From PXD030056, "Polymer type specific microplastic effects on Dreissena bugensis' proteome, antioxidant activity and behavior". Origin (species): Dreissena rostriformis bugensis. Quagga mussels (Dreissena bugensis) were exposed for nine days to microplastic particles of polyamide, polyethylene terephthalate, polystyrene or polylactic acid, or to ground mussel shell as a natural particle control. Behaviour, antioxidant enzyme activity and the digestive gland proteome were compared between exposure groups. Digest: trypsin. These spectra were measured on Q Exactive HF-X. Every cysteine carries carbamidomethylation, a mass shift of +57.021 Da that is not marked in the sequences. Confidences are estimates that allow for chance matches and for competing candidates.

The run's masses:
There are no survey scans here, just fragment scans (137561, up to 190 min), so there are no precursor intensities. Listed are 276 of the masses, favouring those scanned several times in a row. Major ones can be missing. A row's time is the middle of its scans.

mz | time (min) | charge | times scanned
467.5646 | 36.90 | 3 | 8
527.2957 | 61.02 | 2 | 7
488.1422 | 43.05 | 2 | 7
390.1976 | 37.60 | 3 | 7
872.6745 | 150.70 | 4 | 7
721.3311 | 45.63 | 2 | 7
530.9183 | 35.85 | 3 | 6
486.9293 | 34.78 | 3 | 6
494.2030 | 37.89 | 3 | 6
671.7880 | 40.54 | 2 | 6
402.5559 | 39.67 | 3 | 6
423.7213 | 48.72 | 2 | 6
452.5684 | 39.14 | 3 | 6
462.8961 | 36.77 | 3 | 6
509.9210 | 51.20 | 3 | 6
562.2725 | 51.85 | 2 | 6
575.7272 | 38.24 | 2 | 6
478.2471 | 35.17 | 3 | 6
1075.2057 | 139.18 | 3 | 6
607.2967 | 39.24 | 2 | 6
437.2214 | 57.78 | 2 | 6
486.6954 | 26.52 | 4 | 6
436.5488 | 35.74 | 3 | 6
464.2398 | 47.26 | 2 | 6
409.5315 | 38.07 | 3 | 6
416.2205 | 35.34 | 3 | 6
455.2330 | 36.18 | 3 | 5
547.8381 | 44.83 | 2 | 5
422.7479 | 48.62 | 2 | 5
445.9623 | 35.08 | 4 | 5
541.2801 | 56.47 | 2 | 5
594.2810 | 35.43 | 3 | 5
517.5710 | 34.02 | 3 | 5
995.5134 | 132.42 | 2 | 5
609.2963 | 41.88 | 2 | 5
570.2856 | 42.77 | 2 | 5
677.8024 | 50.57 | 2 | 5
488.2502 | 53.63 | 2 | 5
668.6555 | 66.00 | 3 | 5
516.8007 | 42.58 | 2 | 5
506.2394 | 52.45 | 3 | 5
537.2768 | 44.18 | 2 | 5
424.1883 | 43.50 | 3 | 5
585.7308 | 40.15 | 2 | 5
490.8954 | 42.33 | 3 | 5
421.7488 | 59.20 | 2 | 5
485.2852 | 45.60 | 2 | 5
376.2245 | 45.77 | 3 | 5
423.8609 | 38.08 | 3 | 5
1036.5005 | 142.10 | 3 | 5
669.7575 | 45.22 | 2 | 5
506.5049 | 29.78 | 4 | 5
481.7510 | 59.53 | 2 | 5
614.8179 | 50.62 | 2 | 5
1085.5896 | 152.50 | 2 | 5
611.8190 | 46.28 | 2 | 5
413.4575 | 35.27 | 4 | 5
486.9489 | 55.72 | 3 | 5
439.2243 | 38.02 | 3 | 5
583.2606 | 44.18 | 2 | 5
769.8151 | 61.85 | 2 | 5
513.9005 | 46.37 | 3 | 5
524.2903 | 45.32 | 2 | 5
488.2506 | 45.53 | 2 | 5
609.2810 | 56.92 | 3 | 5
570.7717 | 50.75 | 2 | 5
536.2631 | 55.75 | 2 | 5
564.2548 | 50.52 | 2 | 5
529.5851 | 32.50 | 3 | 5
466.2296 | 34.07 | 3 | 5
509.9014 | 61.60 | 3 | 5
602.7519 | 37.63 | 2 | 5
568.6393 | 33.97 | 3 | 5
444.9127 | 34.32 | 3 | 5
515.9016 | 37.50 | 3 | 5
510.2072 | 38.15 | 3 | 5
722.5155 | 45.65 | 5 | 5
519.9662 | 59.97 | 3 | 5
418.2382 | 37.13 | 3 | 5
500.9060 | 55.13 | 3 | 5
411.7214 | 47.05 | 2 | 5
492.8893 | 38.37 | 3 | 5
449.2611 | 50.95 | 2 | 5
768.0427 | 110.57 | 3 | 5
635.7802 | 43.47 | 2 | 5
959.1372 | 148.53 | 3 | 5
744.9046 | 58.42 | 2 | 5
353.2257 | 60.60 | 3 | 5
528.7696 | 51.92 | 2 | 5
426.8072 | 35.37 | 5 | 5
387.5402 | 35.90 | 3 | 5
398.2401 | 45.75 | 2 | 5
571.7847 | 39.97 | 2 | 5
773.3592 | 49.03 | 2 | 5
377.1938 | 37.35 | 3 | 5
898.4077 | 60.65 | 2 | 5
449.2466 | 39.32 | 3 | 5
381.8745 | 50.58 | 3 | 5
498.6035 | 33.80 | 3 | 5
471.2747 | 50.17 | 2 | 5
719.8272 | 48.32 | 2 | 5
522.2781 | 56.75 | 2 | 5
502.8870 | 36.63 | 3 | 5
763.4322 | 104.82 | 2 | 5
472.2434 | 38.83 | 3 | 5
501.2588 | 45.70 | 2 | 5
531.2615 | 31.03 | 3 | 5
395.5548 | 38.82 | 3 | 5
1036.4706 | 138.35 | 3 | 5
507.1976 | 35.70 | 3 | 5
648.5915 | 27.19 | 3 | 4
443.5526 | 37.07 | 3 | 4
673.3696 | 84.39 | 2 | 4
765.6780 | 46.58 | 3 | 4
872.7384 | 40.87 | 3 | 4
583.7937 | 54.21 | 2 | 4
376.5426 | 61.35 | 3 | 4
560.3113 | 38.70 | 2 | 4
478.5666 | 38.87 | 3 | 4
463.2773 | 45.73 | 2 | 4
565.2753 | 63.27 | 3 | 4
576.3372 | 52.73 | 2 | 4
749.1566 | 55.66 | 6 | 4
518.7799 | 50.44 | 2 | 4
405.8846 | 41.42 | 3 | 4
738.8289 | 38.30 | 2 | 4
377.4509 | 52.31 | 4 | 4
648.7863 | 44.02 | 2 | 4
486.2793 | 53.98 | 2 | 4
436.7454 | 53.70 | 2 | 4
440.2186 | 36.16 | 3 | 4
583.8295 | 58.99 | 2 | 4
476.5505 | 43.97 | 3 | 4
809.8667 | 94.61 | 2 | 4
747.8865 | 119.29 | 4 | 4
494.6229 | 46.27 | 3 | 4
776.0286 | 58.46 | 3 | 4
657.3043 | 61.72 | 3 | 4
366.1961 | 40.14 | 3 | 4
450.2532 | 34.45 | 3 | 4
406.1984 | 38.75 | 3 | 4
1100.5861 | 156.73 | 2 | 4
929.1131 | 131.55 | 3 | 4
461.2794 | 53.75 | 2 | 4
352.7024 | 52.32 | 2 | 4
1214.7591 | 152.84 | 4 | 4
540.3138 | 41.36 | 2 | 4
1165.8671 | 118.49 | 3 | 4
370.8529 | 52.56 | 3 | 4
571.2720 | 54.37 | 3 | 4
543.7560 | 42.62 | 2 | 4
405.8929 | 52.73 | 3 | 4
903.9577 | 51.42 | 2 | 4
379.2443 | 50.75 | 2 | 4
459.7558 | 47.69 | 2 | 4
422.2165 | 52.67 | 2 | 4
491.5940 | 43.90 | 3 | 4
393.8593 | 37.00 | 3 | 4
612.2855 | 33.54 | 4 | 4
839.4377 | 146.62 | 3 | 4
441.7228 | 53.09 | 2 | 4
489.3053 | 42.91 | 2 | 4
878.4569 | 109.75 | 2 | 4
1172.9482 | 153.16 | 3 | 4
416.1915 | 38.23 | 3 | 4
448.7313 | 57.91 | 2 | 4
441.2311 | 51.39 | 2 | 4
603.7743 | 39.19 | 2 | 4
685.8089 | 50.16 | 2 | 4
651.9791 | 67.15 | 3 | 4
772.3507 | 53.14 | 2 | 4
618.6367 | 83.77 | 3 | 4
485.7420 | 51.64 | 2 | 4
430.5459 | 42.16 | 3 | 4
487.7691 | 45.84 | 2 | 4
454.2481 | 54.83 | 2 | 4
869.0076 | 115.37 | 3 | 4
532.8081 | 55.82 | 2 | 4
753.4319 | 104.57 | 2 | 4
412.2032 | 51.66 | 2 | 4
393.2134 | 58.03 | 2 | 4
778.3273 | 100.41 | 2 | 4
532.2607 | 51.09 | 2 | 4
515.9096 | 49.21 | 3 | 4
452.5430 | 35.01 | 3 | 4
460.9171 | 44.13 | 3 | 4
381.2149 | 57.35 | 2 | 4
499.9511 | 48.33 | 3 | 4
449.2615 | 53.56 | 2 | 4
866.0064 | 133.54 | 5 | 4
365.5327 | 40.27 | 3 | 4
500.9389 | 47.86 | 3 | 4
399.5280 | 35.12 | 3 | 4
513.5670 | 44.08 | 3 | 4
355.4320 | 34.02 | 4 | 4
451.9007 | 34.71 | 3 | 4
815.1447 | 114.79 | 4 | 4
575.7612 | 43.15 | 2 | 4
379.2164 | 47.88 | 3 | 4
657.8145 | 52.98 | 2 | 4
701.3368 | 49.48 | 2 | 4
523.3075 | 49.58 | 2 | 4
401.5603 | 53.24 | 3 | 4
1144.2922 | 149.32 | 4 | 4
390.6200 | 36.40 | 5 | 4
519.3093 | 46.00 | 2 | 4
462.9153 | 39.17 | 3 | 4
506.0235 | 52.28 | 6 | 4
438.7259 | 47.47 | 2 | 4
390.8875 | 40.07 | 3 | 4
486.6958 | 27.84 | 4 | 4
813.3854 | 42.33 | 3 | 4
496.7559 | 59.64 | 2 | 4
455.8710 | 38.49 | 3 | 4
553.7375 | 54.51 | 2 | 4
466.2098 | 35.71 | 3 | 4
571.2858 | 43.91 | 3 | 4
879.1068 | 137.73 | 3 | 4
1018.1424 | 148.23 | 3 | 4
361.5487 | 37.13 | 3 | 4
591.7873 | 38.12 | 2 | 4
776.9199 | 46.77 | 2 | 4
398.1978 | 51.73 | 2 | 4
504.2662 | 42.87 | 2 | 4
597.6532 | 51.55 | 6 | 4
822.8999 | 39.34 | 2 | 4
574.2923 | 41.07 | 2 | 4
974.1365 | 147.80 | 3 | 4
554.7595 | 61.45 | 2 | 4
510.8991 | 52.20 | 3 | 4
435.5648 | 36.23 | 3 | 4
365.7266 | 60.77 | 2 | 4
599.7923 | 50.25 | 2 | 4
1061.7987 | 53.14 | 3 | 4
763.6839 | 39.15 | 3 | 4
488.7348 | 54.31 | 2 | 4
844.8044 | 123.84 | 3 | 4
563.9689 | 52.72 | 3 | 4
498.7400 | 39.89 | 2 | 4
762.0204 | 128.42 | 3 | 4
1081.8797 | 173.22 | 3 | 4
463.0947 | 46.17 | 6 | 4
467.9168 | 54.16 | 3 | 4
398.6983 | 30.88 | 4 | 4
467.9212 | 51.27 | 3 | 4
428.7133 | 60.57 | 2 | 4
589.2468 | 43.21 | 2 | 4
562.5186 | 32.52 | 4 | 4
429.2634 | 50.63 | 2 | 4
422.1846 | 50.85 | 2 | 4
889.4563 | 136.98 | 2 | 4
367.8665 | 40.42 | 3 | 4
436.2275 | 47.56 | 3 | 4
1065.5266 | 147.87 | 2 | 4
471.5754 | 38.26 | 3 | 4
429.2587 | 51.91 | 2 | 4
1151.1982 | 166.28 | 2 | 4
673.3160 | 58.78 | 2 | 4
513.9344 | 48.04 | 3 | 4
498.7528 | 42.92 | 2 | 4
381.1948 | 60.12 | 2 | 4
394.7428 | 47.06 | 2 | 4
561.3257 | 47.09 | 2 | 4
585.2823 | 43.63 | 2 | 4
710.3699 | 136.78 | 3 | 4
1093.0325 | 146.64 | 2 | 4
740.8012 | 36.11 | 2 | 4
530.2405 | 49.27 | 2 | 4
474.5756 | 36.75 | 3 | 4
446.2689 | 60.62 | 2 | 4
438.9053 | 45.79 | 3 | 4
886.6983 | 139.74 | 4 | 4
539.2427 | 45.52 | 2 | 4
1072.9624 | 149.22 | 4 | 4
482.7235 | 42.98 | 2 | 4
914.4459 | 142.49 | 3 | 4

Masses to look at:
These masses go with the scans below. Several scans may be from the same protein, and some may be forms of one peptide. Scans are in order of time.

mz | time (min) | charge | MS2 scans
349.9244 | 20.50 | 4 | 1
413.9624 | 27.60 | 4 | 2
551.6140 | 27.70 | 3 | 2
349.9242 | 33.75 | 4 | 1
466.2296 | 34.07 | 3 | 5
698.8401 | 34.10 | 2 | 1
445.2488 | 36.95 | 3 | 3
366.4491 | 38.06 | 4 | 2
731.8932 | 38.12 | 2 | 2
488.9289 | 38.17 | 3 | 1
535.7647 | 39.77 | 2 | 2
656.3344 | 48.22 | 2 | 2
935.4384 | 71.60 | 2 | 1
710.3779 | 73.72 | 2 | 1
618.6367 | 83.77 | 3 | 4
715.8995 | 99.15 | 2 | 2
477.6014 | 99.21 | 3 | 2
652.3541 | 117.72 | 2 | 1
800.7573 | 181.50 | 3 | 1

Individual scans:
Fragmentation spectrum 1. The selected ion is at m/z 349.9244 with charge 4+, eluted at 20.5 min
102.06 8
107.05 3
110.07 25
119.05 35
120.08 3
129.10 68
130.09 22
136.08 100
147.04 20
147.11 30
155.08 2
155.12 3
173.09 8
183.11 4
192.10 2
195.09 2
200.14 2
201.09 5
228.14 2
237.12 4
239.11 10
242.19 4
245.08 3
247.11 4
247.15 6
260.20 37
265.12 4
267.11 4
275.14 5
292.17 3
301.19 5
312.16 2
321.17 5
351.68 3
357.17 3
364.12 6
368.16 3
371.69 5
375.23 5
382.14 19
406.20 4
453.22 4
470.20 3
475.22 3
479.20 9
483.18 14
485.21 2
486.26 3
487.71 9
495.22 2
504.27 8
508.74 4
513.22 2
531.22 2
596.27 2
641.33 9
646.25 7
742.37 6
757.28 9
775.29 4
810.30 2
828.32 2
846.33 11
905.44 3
Peptide call: YKAEYTHEDLK, 0.99
Protein: 14-3-3 domain-containing protein (DPMN_189858, A0A9D4IB75, Dreissena polymorpha)
Assigned peaks: 102.06 Imm-E; 110.07 Imm-H; 129.10 y1-H2O; 130.09 y1-NH3; 136.08 Imm-Y; 147.11 y1; 173.09 internal AE-CO; 200.14 internal KA; 201.09 internal AE; 237.12 internal YT-CO; 239.11 internal TH; 242.19 y2-H2O; 245.08 internal ED; 247.11 internal YT-H2O; 260.20 y2; 265.12 internal YT; 267.11 internal HE; 275.14 b2-NH3; 292.17 b2; 321.17 y5²⁺; 368.16 internal THE; 371.69 y6²⁺; 375.23 y3; 382.14 internal HED; 453.22 y7²⁺; 475.22 b4-NH3; 483.18 internal THED; 486.26 y4-H2O; 495.22 internal HEDL; 504.27 y4; 508.74 y8-H2O²⁺; 531.22 internal EYTH; 641.33 y5; 742.37 y6; 905.44 y7

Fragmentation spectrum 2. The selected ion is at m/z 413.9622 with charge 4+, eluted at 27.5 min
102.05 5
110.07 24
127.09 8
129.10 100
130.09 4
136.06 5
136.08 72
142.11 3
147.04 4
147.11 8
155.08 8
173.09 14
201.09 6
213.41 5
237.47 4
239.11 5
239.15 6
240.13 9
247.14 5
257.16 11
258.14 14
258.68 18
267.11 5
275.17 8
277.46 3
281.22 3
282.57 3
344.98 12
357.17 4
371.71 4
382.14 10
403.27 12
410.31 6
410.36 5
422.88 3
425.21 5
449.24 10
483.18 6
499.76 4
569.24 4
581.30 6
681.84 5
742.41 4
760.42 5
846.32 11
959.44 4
Relative to scan 1, this peptide measures about 256.15 Da heavier. Shared peaks include that scan's y1. Shifted by that mass, divided by the ion's charge: that scan's y4 to 760.42 (y6 here), y5²⁺ to 449.24 (y7²⁺ here), y6²⁺ to 499.76 (y8²⁺ here), y7²⁺ to 581.30 (y9²⁺ here).
Peptide call: YKAEYTHEDLKQK, 0.99
Protein: 14-3-3 domain-containing protein (DPMN_189858, A0A9D4IB75, Dreissena polymorpha)
Assigned peaks: 102.05 Imm-E; 110.07 Imm-H; 129.10 y1-H2O; 130.09 y1-NH3; 136.08 Imm-Y; 147.11 y1; 173.09 internal AE-CO; 201.09 internal AE; 239.11 internal TH; 257.16 y2-H2O; 258.14 y2-NH3; 258.68 y4²⁺; 267.11 internal HE; 275.17 y2; 371.71 y6-H2O²⁺; 382.14 internal HED; 403.27 y3; 449.24 y7²⁺; 483.18 internal THED; 499.76 y8²⁺; 569.24 b9²⁺; 581.30 y9²⁺; 742.41 y6-H2O; 760.42 y6

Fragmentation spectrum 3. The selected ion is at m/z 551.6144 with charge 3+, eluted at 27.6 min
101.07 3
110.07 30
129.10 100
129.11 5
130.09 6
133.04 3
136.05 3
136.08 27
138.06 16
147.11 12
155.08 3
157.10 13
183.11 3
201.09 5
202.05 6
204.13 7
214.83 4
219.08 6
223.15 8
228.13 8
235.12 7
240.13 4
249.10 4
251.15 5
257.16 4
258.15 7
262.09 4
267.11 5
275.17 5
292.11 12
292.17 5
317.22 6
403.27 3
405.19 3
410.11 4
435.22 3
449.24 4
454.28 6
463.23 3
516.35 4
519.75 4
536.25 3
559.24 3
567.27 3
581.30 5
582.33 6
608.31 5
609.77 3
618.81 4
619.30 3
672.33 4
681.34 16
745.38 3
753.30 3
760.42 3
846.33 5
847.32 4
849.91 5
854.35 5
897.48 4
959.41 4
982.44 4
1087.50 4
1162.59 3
Same neutral mass as scan 2, at another charge and at about the same time. The peaks in common include scan 2's y1, y2, y3, y6, y7²⁺ and y9²⁺.
Peptide call: YKAEYTHEDLKQK, 0.99
Protein: 14-3-3 domain-containing protein (DPMN_189858, A0A9D4IB75, Dreissena polymorpha)
Assigned peaks: 101.07 Imm-Q; 110.07 Imm-H; 129.10 y1-H2O; 130.09 y1-NH3; 136.08 Imm-Y; 147.11 y1; 257.16 y2-H2O; 258.15 y2-NH3; 275.17 y2; 292.17 b2; 403.27 y3; 449.24 y7²⁺; 516.35 y4; 581.30 y9²⁺; 672.33 y11-H2O²⁺; 681.34 y11²⁺; 745.38 y12²⁺; 760.42 y6; 897.48 y7

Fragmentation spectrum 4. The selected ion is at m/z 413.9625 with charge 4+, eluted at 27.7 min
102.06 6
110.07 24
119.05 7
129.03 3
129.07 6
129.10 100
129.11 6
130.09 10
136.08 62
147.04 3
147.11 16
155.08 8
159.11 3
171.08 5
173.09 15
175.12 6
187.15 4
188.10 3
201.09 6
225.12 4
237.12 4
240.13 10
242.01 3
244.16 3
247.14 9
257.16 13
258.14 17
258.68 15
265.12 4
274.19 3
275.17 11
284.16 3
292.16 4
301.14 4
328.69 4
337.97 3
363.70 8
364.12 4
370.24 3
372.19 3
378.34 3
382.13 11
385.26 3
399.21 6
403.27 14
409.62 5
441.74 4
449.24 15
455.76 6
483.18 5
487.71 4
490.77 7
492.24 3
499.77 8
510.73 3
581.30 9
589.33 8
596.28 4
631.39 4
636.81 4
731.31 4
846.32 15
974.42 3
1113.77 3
Same neutral mass as scan 3, at another charge and at about the same time. The peaks in common include scan 3's b2, y1, y2, y3, y7²⁺ and y9²⁺.
Peptide call: YKAEYTHEDLKQK, 0.99
Protein: 14-3-3 domain-containing protein (DPMN_189858, A0A9D4IB75, Dreissena polymorpha)
Assigned peaks: 102.06 Imm-E; 110.07 Imm-H; 129.10 y1-H2O; 130.09 y1-NH3; 136.08 Imm-Y; 147.11 y1; 257.16 y2-H2O; 258.14 y2-NH3; 258.68 y4²⁺; 275.17 y2; 292.16 b2; 364.12 internal HED-H2O; 370.24 internal LKQ; 382.13 internal HED; 385.26 y3-H2O; 403.27 y3; 449.24 y7²⁺; 483.18 internal THED; 490.77 y8-H2O²⁺; 492.24 b4; 499.77 y8²⁺; 581.30 y9²⁺; 631.39 y5; 636.81 y10-H2O²⁺

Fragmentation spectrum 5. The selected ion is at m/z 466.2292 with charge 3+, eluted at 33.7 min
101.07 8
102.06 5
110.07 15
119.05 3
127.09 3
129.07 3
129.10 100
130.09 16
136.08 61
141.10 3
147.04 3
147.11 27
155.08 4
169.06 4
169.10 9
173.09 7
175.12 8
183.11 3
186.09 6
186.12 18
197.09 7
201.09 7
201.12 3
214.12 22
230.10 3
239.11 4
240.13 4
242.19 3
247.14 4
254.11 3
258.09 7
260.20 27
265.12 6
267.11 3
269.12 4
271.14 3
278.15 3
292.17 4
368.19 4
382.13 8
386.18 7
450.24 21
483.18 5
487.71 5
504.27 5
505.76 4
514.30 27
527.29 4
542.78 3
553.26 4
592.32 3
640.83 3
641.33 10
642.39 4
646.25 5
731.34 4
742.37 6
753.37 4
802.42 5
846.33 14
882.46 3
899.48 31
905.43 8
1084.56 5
The same neutral mass as scan 1, in a different charge state, but 13 min later. Shared peaks include scan 1's b2, y1, y2, y4, y5, y6 and y7.
Peptide call: YKAEYTHEDLK, 0.99
Protein: 14-3-3 domain-containing protein (DPMN_189858, A0A9D4IB75, Dreissena polymorpha)
Assigned peaks: 102.06 Imm-E; 110.07 Imm-H; 129.10 y1-H2O; 130.09 y1-NH3; 136.08 Imm-Y; 147.11 y1; 242.19 y2-H2O; 260.20 y2; 292.17 b2; 382.13 internal HED; 483.18 internal THED; 504.27 y4; 553.26 y9²⁺; 641.33 y5; 742.37 y6; 905.43 y7

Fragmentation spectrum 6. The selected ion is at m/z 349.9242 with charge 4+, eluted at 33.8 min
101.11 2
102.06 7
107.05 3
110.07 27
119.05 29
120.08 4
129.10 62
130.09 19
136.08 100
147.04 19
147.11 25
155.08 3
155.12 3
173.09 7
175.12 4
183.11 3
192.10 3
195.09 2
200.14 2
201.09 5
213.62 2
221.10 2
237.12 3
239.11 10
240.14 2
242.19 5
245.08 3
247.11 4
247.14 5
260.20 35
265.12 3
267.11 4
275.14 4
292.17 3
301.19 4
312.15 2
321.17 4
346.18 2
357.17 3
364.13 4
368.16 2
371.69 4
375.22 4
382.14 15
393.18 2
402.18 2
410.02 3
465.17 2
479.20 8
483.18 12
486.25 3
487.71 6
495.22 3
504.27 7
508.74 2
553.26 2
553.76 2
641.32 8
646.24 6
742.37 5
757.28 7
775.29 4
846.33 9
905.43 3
The same precursor as scan 1, but 13 min later. Recurring here: scan 1's y2, y3, y4, y5, y5²⁺, y6, y6²⁺ and y7.
Peptide call: YKAEYTHEDLK, 0.99
Protein: 14-3-3 domain-containing protein (DPMN_189858, A0A9D4IB75, Dreissena polymorpha)
Assigned peaks: 101.11 Imm-K; 102.06 Imm-E; 110.07 Imm-H; 129.10 y1-H2O; 130.09 y1-NH3; 136.08 Imm-Y; 147.11 y1; 173.09 internal AE-CO; 200.14 internal KA; 201.09 internal AE; 221.10 internal TH-H2O; 237.12 internal YT-CO; 239.11 internal TH; 242.19 y2-H2O; 245.08 internal ED; 247.11 internal YT-H2O; 260.20 y2; 265.12 internal YT; 267.11 internal HE; 275.14 b2-NH3; 292.17 b2; 321.17 y5²⁺; 346.18 b3-NH3; 364.13 internal HED-H2O; 368.16 internal THE; 371.69 y6²⁺; 375.22 y3; 382.14 internal HED; 402.18 internal YTH; 483.18 internal THED; 486.25 y4-H2O; 495.22 internal HEDL; 504.27 y4; 508.74 y8-H2O²⁺; 553.26 y9²⁺; 553.76 y9²⁺ M+1; 641.32 y5; 742.37 y6; 905.43 y7

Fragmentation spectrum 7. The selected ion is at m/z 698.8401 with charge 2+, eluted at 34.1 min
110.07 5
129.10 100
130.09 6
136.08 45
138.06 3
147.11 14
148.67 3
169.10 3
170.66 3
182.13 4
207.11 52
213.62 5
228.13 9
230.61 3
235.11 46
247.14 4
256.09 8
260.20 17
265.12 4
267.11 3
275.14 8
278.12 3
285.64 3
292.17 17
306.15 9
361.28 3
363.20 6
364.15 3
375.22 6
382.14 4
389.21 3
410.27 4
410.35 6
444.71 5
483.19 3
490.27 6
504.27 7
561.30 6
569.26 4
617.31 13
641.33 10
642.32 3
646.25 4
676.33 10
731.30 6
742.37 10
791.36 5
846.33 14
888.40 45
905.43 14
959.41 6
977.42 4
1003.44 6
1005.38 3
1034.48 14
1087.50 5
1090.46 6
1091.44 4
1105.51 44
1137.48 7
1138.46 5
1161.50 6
The same neutral mass as scan 5, in a different charge state and at about the same time. Shared peaks include that scan's b2, y1, y2, y4, y5, y6 and y7.
Peptide call: YKAEYTHEDLK, 0.99
Protein: 14-3-3 domain-containing protein (DPMN_189858, A0A9D4IB75, Dreissena polymorpha)
Assigned peaks: 110.07 Imm-H; 129.10 y1-H2O; 130.09 y1-NH3; 136.08 Imm-Y; 147.11 y1; 260.20 y2; 265.12 internal YT; 267.11 internal HE; 275.14 b2-NH3; 292.17 b2; 363.20 b3; 364.15 internal AEY; 375.22 y3; 382.14 internal HED; 444.71 y7-NH3²⁺; 483.19 internal THED; 504.27 y4; 569.26 b9²⁺; 617.31 y10²⁺; 641.33 y5; 742.37 y6; 888.40 y7-NH3; 905.43 y7; 1034.48 y8; 1087.50 y9-H2O; 1105.51 y9; 1137.48 b9

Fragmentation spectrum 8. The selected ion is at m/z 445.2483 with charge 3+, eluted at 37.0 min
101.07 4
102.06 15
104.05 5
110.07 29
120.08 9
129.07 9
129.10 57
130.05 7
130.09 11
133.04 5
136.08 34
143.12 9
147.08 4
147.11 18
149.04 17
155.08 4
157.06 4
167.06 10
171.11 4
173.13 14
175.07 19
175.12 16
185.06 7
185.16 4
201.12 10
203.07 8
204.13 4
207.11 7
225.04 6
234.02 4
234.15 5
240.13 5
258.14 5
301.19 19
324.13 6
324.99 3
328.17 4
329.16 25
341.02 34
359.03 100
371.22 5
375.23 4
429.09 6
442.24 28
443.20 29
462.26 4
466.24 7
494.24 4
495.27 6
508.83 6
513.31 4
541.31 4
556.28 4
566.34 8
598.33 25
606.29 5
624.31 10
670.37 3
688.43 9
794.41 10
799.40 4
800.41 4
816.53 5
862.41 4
Peptide call: DSDSLKAQLTKK, 0.90
Protein: 14-3-3 domain-containing protein (DPMN_189858, A0A9D4IB75, Dreissena polymorpha)
Assigned peaks: 101.07 Imm-Q; 129.10 y1-H2O; 130.09 y1-NH3; 147.11 y1; 175.07 a2; 185.06 b2-H2O; 203.07 b2; 508.83 y9²⁺; 566.34 y10²⁺; 688.43 y6; 816.53 y7
Probable co-eluting peptide: RGDIVGIEGHPGK, 3+, precursor 445.58. Ions: 204.13 y2; 301.19 y3; 329.16 b3; 442.24 b4; 495.27 y5; 541.31 b5; 598.33 b6; 624.31 y6; 794.41 y8

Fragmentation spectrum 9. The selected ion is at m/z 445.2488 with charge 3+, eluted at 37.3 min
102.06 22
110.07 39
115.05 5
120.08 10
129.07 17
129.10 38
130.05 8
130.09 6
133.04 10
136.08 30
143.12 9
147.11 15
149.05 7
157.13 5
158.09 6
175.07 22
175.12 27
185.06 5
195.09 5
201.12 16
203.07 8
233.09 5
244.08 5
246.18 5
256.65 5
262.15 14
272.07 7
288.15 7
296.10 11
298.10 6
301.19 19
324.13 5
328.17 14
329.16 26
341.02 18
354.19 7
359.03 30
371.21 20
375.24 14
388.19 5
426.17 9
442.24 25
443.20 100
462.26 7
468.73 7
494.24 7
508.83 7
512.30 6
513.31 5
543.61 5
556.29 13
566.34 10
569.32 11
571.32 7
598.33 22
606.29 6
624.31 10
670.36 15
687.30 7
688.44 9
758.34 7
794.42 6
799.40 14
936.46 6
The same precursor as scan 8 and at about the same time. Shared peaks include scan 8's b2, y1, y6, y9²⁺ and y10²⁺.
Peptide call: DSDSLKAQLTKK, 0.90
Protein: 14-3-3 domain-containing protein (DPMN_189858, A0A9D4IB75, Dreissena polymorpha)
Assigned peaks: 129.10 y1-H2O; 130.09 y1-NH3; 147.11 y1; 175.07 a2; 185.06 b2-H2O; 203.07 b2; 508.83 y9²⁺; 566.34 y10²⁺; 688.44 y6
Probable co-eluting peptide: RGGGDIECYNCHETGHISR, 5+, precursor 444.40. Ions: 175.12 y1; 262.15 y2; 328.17 b4; 375.24 y3; 443.20 b5; 512.30 y4; 556.29 b6; 569.32 y5; 670.36 y6; 936.46 y8

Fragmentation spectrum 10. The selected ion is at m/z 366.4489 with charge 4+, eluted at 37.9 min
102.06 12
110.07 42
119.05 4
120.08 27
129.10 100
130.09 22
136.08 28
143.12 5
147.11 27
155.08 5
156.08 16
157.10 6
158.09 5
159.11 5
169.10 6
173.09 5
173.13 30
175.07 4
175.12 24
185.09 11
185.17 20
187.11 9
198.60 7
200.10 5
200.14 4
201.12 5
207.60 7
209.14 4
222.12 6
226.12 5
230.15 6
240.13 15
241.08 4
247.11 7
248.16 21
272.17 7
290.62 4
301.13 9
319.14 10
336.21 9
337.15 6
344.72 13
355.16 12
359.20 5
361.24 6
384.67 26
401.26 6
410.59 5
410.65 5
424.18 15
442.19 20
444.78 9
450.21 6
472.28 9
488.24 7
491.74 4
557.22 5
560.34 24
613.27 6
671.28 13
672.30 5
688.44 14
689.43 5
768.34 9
Peptide call: EKDSDSLKAQLTK, 0.99
Protein: 14-3-3 domain-containing protein (DPMN_189858, A0A9D4IB75, Dreissena polymorpha)
Assigned peaks: 102.06 a1; 129.10 y1-H2O; 130.09 y1-NH3; 147.11 y1; 230.15 y6³⁺; 240.13 b2-H2O; 248.16 y2; 336.21 y6-NH3²⁺; 344.72 y6²⁺; 355.16 b3-H2O; 361.24 y3; 401.26 y7²⁺; 442.19 b4-H2O; 444.78 y8²⁺; 472.28 y4-NH3; 557.22 b5-H2O; 560.34 y5; 688.44 y6

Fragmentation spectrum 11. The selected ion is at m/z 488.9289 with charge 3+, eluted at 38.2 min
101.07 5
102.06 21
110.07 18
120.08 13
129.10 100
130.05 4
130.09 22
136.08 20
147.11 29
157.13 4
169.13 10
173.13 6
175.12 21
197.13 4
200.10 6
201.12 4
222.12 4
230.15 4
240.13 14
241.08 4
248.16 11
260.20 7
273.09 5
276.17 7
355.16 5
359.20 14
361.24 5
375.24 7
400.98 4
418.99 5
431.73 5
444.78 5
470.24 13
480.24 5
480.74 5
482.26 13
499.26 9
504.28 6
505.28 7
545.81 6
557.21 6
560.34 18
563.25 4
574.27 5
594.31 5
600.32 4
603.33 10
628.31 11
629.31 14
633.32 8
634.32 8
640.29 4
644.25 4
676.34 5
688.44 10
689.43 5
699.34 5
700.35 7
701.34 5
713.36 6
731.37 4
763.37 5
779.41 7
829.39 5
Peptide call: EKDSDSLKAQLTK isolated at M+2, 0.99
Protein: 14-3-3 domain-containing protein (DPMN_189858, A0A9D4IB75, Dreissena polymorpha)
Assigned peaks: 101.07 Imm-Q; 102.06 a1; 129.10 y1-H2O; 130.09 y1-NH3; 147.11 y1; 230.15 a2; 240.13 b2-H2O; 248.16 y2; 355.16 b3-H2O; 361.24 y3; 444.78 y8²⁺; 482.26 precursor-H2O³⁺; 545.81 y10²⁺; 557.21 b5-H2O; 560.34 y5; 594.31 y11-H2O²⁺; 603.33 y11²⁺; 644.25 b6-H2O; 688.44 y6

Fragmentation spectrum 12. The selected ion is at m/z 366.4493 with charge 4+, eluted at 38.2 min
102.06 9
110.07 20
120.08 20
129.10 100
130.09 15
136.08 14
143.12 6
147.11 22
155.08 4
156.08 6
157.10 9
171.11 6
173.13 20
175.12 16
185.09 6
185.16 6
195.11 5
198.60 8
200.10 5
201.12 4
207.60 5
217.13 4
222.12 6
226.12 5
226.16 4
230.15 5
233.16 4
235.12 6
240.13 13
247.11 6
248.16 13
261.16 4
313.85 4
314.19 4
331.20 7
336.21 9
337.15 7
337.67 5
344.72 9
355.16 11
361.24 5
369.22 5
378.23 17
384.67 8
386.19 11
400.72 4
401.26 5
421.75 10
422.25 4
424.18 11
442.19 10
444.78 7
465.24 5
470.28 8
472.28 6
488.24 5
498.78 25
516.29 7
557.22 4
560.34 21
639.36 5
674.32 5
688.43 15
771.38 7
The same precursor as scan 10 and at about the same time. Shared peaks include that scan's y2, y3, y5, y6, y6²⁺, y6³⁺, y7²⁺ and y8²⁺.
Peptide call: EKDSDSLKAQLTK, 0.99
Protein: 14-3-3 domain-containing protein (DPMN_189858, A0A9D4IB75, Dreissena polymorpha)
Assigned peaks: 102.06 a1; 129.10 y1-H2O; 130.09 y1-NH3; 147.11 y1; 230.15 y6³⁺; 240.13 b2-H2O; 248.16 y2; 336.21 y6-NH3²⁺; 344.72 y6²⁺; 355.16 b3-H2O; 361.24 y3; 401.26 y7²⁺; 442.19 b4-H2O; 444.78 y8²⁺; 472.28 y4-NH3; 557.22 b5-H2O; 560.34 y5; 688.43 y6

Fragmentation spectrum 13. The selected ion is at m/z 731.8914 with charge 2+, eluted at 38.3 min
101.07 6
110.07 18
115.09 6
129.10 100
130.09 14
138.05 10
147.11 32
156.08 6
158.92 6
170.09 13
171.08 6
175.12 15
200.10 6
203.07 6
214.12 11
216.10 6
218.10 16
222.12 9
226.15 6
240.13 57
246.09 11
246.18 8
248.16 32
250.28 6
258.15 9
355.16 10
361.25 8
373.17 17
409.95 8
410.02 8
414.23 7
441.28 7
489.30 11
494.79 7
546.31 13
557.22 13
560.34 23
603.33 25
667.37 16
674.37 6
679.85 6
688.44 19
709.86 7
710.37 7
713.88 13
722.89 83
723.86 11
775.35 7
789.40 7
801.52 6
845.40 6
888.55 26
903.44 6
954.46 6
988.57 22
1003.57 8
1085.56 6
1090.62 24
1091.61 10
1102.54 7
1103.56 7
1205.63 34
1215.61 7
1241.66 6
Same neutral mass as scan 12, at another charge and at about the same time. The peaks in common include scan 12's y1, y2, y3, y5 and y6.
Peptide call: EKDSDSLKAQLTK, 0.99
Protein: 14-3-3 domain-containing protein (DPMN_189858, A0A9D4IB75, Dreissena polymorpha)
Assigned peaks: 101.07 Imm-Q; 129.10 y1-H2O; 130.09 y1-NH3; 147.11 y1; 200.10 internal AQ; 203.07 internal DS; 240.13 b2-H2O; 248.16 y2; 258.15 b2; 355.16 b3-H2O; 361.25 y3; 373.17 b3; 414.23 internal AQLT; 441.28 internal LKAQ; 489.30 y4; 557.22 b5-H2O; 560.34 y5; 603.33 y11²⁺; 667.37 y12²⁺; 688.44 y6; 722.89 precursor-H2O²⁺; 775.35 b7; 801.52 y7; 888.55 y8; 903.44 b8; 1003.57 y9; 1090.62 y10; 1102.54 b10; 1205.63 y11; 1215.61 b11

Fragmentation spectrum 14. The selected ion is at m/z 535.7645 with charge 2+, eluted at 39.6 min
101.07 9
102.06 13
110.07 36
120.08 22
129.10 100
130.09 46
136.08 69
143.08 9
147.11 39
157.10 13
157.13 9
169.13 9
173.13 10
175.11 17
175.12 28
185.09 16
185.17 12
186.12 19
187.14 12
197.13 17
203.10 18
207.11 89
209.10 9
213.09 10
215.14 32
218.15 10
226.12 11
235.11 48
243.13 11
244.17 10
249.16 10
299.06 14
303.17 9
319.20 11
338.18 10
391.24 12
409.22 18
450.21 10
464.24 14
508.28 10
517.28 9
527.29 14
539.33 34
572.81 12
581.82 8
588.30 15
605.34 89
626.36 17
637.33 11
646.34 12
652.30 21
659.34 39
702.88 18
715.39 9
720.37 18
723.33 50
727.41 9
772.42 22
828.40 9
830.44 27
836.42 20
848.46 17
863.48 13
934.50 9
Peptide call: AYIAAM(ox)DTAK, 0.99
Protein: 14-3-3 domain-containing protein (DPMN_189858, A0A9D4IB75, Dreissena polymorpha)
Assigned peaks: 129.10 y1-H2O; 130.09 y1-NH3; 136.08 Imm-Y; 147.11 y1; 207.11 a2; 218.15 y2; 235.11 b2; 319.20 y3; 588.30 y6-CH4SO; 652.30 y6; 659.34 y7-CH4SO; 723.33 y7; 772.42 y8-CH4SO; 836.42 y8
Probable co-eluting peptide: TTLEEGKKDPVAYR, 3+, precursor 536.29. Ions: 175.12 y1; 203.10 b2; 338.18 y2; 409.22 y3; 605.34 y5; 720.37 y6; 848.46 y7

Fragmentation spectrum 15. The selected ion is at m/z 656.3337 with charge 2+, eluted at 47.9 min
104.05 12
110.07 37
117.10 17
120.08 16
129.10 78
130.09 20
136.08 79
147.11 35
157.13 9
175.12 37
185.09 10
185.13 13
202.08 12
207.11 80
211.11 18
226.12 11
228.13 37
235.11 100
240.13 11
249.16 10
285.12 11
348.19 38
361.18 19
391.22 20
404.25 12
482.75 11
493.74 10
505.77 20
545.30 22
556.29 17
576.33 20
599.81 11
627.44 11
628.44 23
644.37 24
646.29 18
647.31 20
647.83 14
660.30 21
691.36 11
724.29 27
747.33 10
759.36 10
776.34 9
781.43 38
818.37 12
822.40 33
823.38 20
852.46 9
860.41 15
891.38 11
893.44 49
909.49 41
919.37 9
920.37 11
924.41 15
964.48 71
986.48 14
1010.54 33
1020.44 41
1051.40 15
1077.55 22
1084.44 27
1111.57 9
Compared with scan 14, this peptide measures about 241.14 Da heavier. Recurring here: that scan's b2 and y1. Moved by the same mass: scan 14's y6 to 893.44 (y8 here), y7 to 964.48 (y9 here), y8 to 1077.55 (y10 here).
Peptide call: AYIAAMDTAKEK, 0.99
Protein: 14-3-3 domain-containing protein (DPMN_189858, A0A9D4IB75, Dreissena polymorpha)
Assigned peaks: 104.05 Imm-M; 129.10 y1-H2O; 130.09 y1-NH3; 136.08 Imm-Y; 147.11 y1; 207.11 a2; 235.11 b2; 348.19 b3; 404.25 y3; 482.75 y9²⁺; 576.33 y5; 647.83 precursor-NH3²⁺; 691.36 y6; 822.40 y7; 893.44 y8; 964.48 y9; 1077.55 y10

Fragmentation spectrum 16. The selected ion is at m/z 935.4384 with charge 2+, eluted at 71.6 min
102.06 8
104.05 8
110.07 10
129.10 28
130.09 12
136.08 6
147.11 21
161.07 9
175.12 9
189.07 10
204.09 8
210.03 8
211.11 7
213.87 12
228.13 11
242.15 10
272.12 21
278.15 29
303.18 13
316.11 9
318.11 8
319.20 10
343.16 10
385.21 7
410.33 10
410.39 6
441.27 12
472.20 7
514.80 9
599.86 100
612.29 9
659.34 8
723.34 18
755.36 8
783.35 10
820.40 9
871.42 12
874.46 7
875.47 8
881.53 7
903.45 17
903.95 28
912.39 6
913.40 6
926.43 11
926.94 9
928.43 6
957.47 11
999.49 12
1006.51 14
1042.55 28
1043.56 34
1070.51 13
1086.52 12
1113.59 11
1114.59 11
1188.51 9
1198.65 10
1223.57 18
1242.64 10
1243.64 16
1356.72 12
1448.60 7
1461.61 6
Relative to scan 14, the neutral mass is about 799.35 Da heavier. The peaks in common include that scan's y1, y3 and y7.
Peptide call: VQDEAEKAYIAAM(ox)DTAK, 0.90
Protein: 14-3-3 domain-containing protein (DPMN_189858, A0A9D4IB75, Dreissena polymorpha)
Assigned peaks: 102.06 Imm-E; 104.05 Imm-M; 129.10 y1-H2O; 130.09 y1-NH3; 136.08 Imm-Y; 147.11 y1; 211.11 b2-NH3; 228.13 b2; 316.11 internal DEA; 319.20 y3; 343.16 b3; 472.20 b4; 659.34 y7-CH4SO; 723.34 y7; 755.36 y14-H2O²⁺; 783.35 b7-NH3; 871.42 b8; 903.45 precursor-CH4SO²⁺; 903.95 precursor-CH4SO²⁺ M+1; 926.94 precursor-NH3²⁺; 999.49 y9; 1070.51 y10

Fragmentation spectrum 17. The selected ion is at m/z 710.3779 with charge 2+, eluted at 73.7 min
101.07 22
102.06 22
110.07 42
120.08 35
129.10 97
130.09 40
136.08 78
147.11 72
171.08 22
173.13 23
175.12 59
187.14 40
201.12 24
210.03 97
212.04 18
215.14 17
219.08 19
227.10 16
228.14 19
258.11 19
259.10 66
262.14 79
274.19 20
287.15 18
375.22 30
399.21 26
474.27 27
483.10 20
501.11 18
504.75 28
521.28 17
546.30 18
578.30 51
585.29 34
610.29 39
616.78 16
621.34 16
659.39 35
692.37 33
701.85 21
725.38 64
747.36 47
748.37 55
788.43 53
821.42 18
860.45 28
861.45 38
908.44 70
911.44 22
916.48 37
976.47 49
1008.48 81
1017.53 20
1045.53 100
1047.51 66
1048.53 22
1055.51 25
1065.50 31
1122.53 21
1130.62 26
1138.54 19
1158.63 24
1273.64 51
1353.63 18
Peptide call: FREIIEQELDK, 0.99
Protein: 14-3-3 domain-containing protein (DPMN_189858, A0A9D4IB75, Dreissena polymorpha)
Assigned peaks: 101.07 Imm-Q; 102.06 Imm-E; 120.08 Imm-F; 129.10 y1-H2O; 130.09 y1-NH3; 147.11 y1; 262.14 y2; 287.15 b2-NH3; 375.22 y3; 546.30 b4; 659.39 b5; 701.85 precursor-NH3²⁺; 788.43 b6; 916.48 b7; 1045.53 b8; 1130.62 a9; 1158.63 b9; 1273.64 b10
Probable co-eluting peptide: SGNIADIGTDAEVR, 2+, precursor 709.35. Ions: 175.12 y1; 259.10 b3; 274.19 y2; 474.27 y4; 747.36 y7; 860.45 y8

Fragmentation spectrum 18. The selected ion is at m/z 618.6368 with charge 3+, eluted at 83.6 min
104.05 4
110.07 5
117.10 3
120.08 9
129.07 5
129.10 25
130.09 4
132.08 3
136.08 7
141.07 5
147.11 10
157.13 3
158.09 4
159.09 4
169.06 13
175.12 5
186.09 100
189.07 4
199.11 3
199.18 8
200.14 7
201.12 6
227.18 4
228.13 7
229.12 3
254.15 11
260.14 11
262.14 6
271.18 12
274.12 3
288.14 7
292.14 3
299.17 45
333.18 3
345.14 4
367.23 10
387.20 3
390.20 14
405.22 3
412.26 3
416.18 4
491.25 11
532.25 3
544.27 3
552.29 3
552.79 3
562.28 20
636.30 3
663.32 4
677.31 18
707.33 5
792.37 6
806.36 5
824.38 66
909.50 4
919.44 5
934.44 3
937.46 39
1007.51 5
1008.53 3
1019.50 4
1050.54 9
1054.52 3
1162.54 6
Relative to scan 16, this peptide measures about 15.97 Da lighter. Shared peaks include scan 16's b2 and y1. Shifted by that mass: that scan's y10 to 1054.52.
Peptide call: VQDEAEKAYIAAMDTAK, 0.90
Protein: 14-3-3 domain-containing protein (DPMN_189858, A0A9D4IB75, Dreissena polymorpha)
Assigned peaks: 104.05 Imm-M; 129.10 y1-H2O; 130.09 y1-NH3; 136.08 Imm-Y; 147.11 y1; 200.14 a2; 201.12 y2-NH3; 228.13 b2; 636.30 y6; 707.33 y7; 1054.52 y10
Probable co-eluting peptide: ANIIFDATGADK, 2+, precursor 618.32. Ions: 186.09 b2; 262.14 y2; 299.17 b3; 333.18 y3; 390.20 y4; 412.26 b4; 491.25 y5; 562.28 y6; 677.31 y7; 824.38 y8; 937.46 y9; 1050.54 y10

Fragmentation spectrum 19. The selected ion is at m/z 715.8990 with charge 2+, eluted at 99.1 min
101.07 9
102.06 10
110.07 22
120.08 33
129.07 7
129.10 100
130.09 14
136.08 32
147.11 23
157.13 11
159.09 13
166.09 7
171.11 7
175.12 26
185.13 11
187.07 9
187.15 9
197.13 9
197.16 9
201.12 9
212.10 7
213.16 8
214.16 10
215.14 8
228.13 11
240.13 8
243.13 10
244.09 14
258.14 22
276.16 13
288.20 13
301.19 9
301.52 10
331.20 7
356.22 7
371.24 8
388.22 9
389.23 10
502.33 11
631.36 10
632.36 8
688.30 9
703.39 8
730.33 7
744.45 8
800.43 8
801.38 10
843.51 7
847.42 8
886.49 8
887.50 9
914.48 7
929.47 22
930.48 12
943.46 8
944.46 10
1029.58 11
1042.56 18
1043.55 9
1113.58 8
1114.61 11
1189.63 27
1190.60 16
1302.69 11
Peptide call: KICGEVLELLEK, 0.99
Protein: 14-3-3 domain-containing protein (DPMN_189858, A0A9D4IB75, Dreissena polymorpha)
Assigned peaks: 102.06 Imm-E; 129.10 y1-H2O; 130.09 y1-NH3; 147.11 y1; 258.14 y2-H2O; 276.16 y2; 356.22 internal LEL; 389.23 y3; 502.33 y4; 631.36 y5; 744.45 y6; 800.43 b7; 843.51 y7; 929.47 b8; 1029.58 y9; 1042.56 b9; 1189.63 y10; 1302.69 y11

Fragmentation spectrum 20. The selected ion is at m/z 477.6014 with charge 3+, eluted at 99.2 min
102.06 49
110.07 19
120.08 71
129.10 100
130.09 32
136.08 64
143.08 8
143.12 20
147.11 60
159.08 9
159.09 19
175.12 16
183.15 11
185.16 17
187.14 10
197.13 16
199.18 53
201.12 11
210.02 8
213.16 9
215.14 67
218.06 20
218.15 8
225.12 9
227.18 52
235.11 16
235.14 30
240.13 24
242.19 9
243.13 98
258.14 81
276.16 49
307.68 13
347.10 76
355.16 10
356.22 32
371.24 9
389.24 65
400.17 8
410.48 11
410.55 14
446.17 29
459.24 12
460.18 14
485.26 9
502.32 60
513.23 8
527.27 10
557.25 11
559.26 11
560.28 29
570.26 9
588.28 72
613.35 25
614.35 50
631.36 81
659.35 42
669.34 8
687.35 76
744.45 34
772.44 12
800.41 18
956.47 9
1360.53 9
Same neutral mass as scan 19, in a different charge state and at about the same time. Shared peaks include that scan's y1, y2, y3, y4, y5 and y6.
Peptide call: KICGEVLELLEK, 0.99
Protein: 14-3-3 domain-containing protein (DPMN_189858, A0A9D4IB75, Dreissena polymorpha)
Assigned peaks: 102.06 Imm-E; 129.10 y1-H2O; 130.09 y1-NH3; 147.11 y1; 242.19 b2; 258.14 y2-H2O; 276.16 y2; 347.10 internal CGE; 356.22 internal LEL; 389.24 y3; 446.17 internal CGEV; 459.24 b4; 485.26 internal ELLE; 502.32 y4; 560.28 a5; 570.26 b5-H2O; 588.28 b5; 613.35 y5-H2O; 631.36 y5; 659.35 a6; 669.34 b6-H2O; 687.35 b6; 744.45 y6

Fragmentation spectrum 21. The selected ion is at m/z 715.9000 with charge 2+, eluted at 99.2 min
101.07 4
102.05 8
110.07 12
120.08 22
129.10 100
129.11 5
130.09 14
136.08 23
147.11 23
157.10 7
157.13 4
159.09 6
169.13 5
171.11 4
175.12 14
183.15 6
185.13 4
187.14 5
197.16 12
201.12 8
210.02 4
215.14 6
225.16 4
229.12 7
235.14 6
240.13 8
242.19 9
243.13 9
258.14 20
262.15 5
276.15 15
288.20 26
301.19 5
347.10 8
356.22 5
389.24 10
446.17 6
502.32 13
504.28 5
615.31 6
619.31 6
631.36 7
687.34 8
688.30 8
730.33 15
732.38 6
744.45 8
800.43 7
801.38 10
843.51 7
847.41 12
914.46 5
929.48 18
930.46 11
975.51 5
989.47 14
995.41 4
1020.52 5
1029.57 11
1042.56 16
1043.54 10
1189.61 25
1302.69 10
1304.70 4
Same precursor as scan 19 and at about the same time. Shared peaks include that scan's y3, y4, y5, y6, y7, y9, y10 and y11.
Peptide call: KICGEVLELLEK, 0.99
Protein: 14-3-3 domain-containing protein (DPMN_189858, A0A9D4IB75, Dreissena polymorpha)
Assigned peaks: 102.05 Imm-E; 129.10 y1-H2O; 130.09 y1-NH3; 147.11 y1; 225.16 b2-NH3; 242.19 b2; 258.14 y2-H2O; 276.15 y2; 347.10 internal CGE; 356.22 internal LEL; 389.24 y3; 446.17 internal CGEV; 502.32 y4; 631.36 y5; 687.34 b6; 744.45 y6; 800.43 b7; 843.51 y7; 929.48 b8; 1029.57 y9; 1042.56 b9; 1189.61 y10; 1302.69 y11

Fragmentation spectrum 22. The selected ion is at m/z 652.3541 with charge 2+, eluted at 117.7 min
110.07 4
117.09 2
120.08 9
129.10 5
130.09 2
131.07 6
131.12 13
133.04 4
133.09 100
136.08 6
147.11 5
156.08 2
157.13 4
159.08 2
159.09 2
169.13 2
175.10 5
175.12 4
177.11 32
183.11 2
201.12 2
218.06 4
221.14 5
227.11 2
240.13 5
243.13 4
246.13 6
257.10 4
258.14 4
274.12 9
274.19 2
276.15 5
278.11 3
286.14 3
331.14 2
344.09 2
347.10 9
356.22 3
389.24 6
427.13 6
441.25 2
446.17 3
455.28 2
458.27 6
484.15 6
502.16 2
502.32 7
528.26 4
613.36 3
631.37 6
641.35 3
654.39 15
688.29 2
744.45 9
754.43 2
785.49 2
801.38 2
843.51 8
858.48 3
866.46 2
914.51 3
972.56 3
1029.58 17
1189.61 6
Peptide call: ICGEVLELLEK isolated at M+1, 0.99
Protein: 14-3-3 domain-containing protein (DPMN_189858, A0A9D4IB75, Dreissena polymorpha)
Assigned peaks: 129.10 y1-H2O; 130.09 y1-NH3; 133.04 Imm-C(cam); 147.11 y1; 246.13 a2; 258.14 y2-H2O; 274.12 b2; 276.15 y2; 286.14 internal GEV; 331.14 b3; 347.10 internal CGE; 356.22 internal LEL; 389.24 y3; 446.17 internal CGEV; 455.28 internal VLEL; 502.32 y4; 613.36 y5-H2O; 631.37 y5; 744.45 y6; 801.38 b7; 843.51 y7; 972.56 y8; 1029.58 y9; 1189.61 y10

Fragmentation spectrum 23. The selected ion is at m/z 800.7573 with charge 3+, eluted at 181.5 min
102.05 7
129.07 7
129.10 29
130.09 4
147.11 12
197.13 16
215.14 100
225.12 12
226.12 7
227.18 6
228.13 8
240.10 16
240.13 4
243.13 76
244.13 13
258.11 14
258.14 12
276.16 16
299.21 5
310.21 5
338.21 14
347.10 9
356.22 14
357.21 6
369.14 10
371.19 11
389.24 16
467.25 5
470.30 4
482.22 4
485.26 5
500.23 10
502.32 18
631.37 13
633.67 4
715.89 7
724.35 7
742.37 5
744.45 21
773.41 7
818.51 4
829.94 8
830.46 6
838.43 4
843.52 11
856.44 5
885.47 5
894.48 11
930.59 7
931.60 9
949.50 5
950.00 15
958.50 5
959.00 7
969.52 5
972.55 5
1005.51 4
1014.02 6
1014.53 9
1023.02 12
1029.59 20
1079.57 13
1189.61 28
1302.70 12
Compared with scan 21, the neutral mass is about 969.46 Da heavier. Shared peaks include scan 21's y3, y4, y5, y6, y7, y9, y10 and y11.
Peptide call: EIIEQELDKICGEVLELLEK, 0.99
Protein: 14-3-3 domain-containing protein (DPMN_189858, A0A9D4IB75, Dreissena polymorpha)
Assigned peaks: 102.05 a1; 129.10 y1-H2O; 130.09 y1-NH3; 147.11 y1; 215.14 a2; 225.12 b2-H2O; 227.18 internal II; 243.13 b2; 258.14 y2-H2O; 276.16 y2; 338.21 b3-H2O; 347.10 internal CGE; 356.22 b3; 357.21 internal LDK; 371.19 internal IEQ; 389.24 y3; 467.25 b4-H2O; 470.30 internal LDKI; 485.26 b4; 500.23 internal IEQE; 502.32 y4; 631.37 y5; 715.89 y12²⁺; 724.35 b6-H2O; 742.37 b6; 744.45 y6; 773.41 y13²⁺; 829.94 y14²⁺; 838.43 b7-NH3; 843.52 y7; 885.47 b15²⁺; 894.48 y15²⁺; 949.50 y16-H2O²⁺; 950.00 y16-NH3²⁺; 958.50 y16²⁺; 959.00 y16²⁺ M+1; 972.55 y8; 1014.02 y17-H2O²⁺; 1014.53 y17-NH3²⁺; 1023.02 y17²⁺; 1029.59 y9; 1079.57 y18²⁺; 1189.61 y10; 1302.70 y11

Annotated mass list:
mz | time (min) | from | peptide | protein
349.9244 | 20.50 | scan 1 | YKAEYTHEDLK | 14-3-3 domain-containing protein (A0A9D4IB75)
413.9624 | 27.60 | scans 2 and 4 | YKAEYTHEDLKQK | 14-3-3 domain-containing protein (A0A9D4IB75)
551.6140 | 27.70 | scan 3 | YKAEYTHEDLKQK | 14-3-3 domain-containing protein (A0A9D4IB75)
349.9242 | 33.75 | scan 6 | YKAEYTHEDLK | 14-3-3 domain-containing protein (A0A9D4IB75)
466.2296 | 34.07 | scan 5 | YKAEYTHEDLK | 14-3-3 domain-containing protein (A0A9D4IB75)
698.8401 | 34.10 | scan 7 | YKAEYTHEDLK | 14-3-3 domain-containing protein (A0A9D4IB75)
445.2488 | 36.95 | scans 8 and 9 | DSDSLKAQLTKK | 14-3-3 domain-containing protein (A0A9D4IB75)
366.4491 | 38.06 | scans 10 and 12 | EKDSDSLKAQLTK | 14-3-3 domain-containing protein (A0A9D4IB75)
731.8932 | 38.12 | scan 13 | EKDSDSLKAQLTK | 14-3-3 domain-containing protein (A0A9D4IB75)
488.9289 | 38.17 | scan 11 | EKDSDSLKAQLTK isolated at M+2 | 14-3-3 domain-containing protein (A0A9D4IB75)
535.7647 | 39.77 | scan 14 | AYIAAM(ox)DTAK | 14-3-3 domain-containing protein (A0A9D4IB75)
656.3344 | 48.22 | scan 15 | AYIAAMDTAKEK | 14-3-3 domain-containing protein (A0A9D4IB75)
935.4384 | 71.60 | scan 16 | VQDEAEKAYIAAM(ox)DTAK | 14-3-3 domain-containing protein (A0A9D4IB75)
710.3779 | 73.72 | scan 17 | FREIIEQELDK | 14-3-3 domain-containing protein (A0A9D4IB75)
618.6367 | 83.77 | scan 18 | VQDEAEKAYIAAMDTAK | 14-3-3 domain-containing protein (A0A9D4IB75)
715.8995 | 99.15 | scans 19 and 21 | KICGEVLELLEK | 14-3-3 domain-containing protein (A0A9D4IB75)
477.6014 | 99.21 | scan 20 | KICGEVLELLEK | 14-3-3 domain-containing protein (A0A9D4IB75)
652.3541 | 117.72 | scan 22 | ICGEVLELLEK isolated at M+1 | 14-3-3 domain-containing protein (A0A9D4IB75)
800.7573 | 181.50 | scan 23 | EIIEQELDKICGEVLELLEK | 14-3-3 domain-containing protein (A0A9D4IB75)

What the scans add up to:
- Scans 1, 2, 3, 4, 5, 6, 7, 8, 9, 10, 11, 12, 13, 14, 15, 16, 17, 18, 19, 20, 21, 22 and 23: 11 peptides of 14-3-3 domain-containing protein (DPMN_189858, A0A9D4IB75, Dreissena polymorpha). These scans cover residues 75-110 and 135-166 of its 248 residues.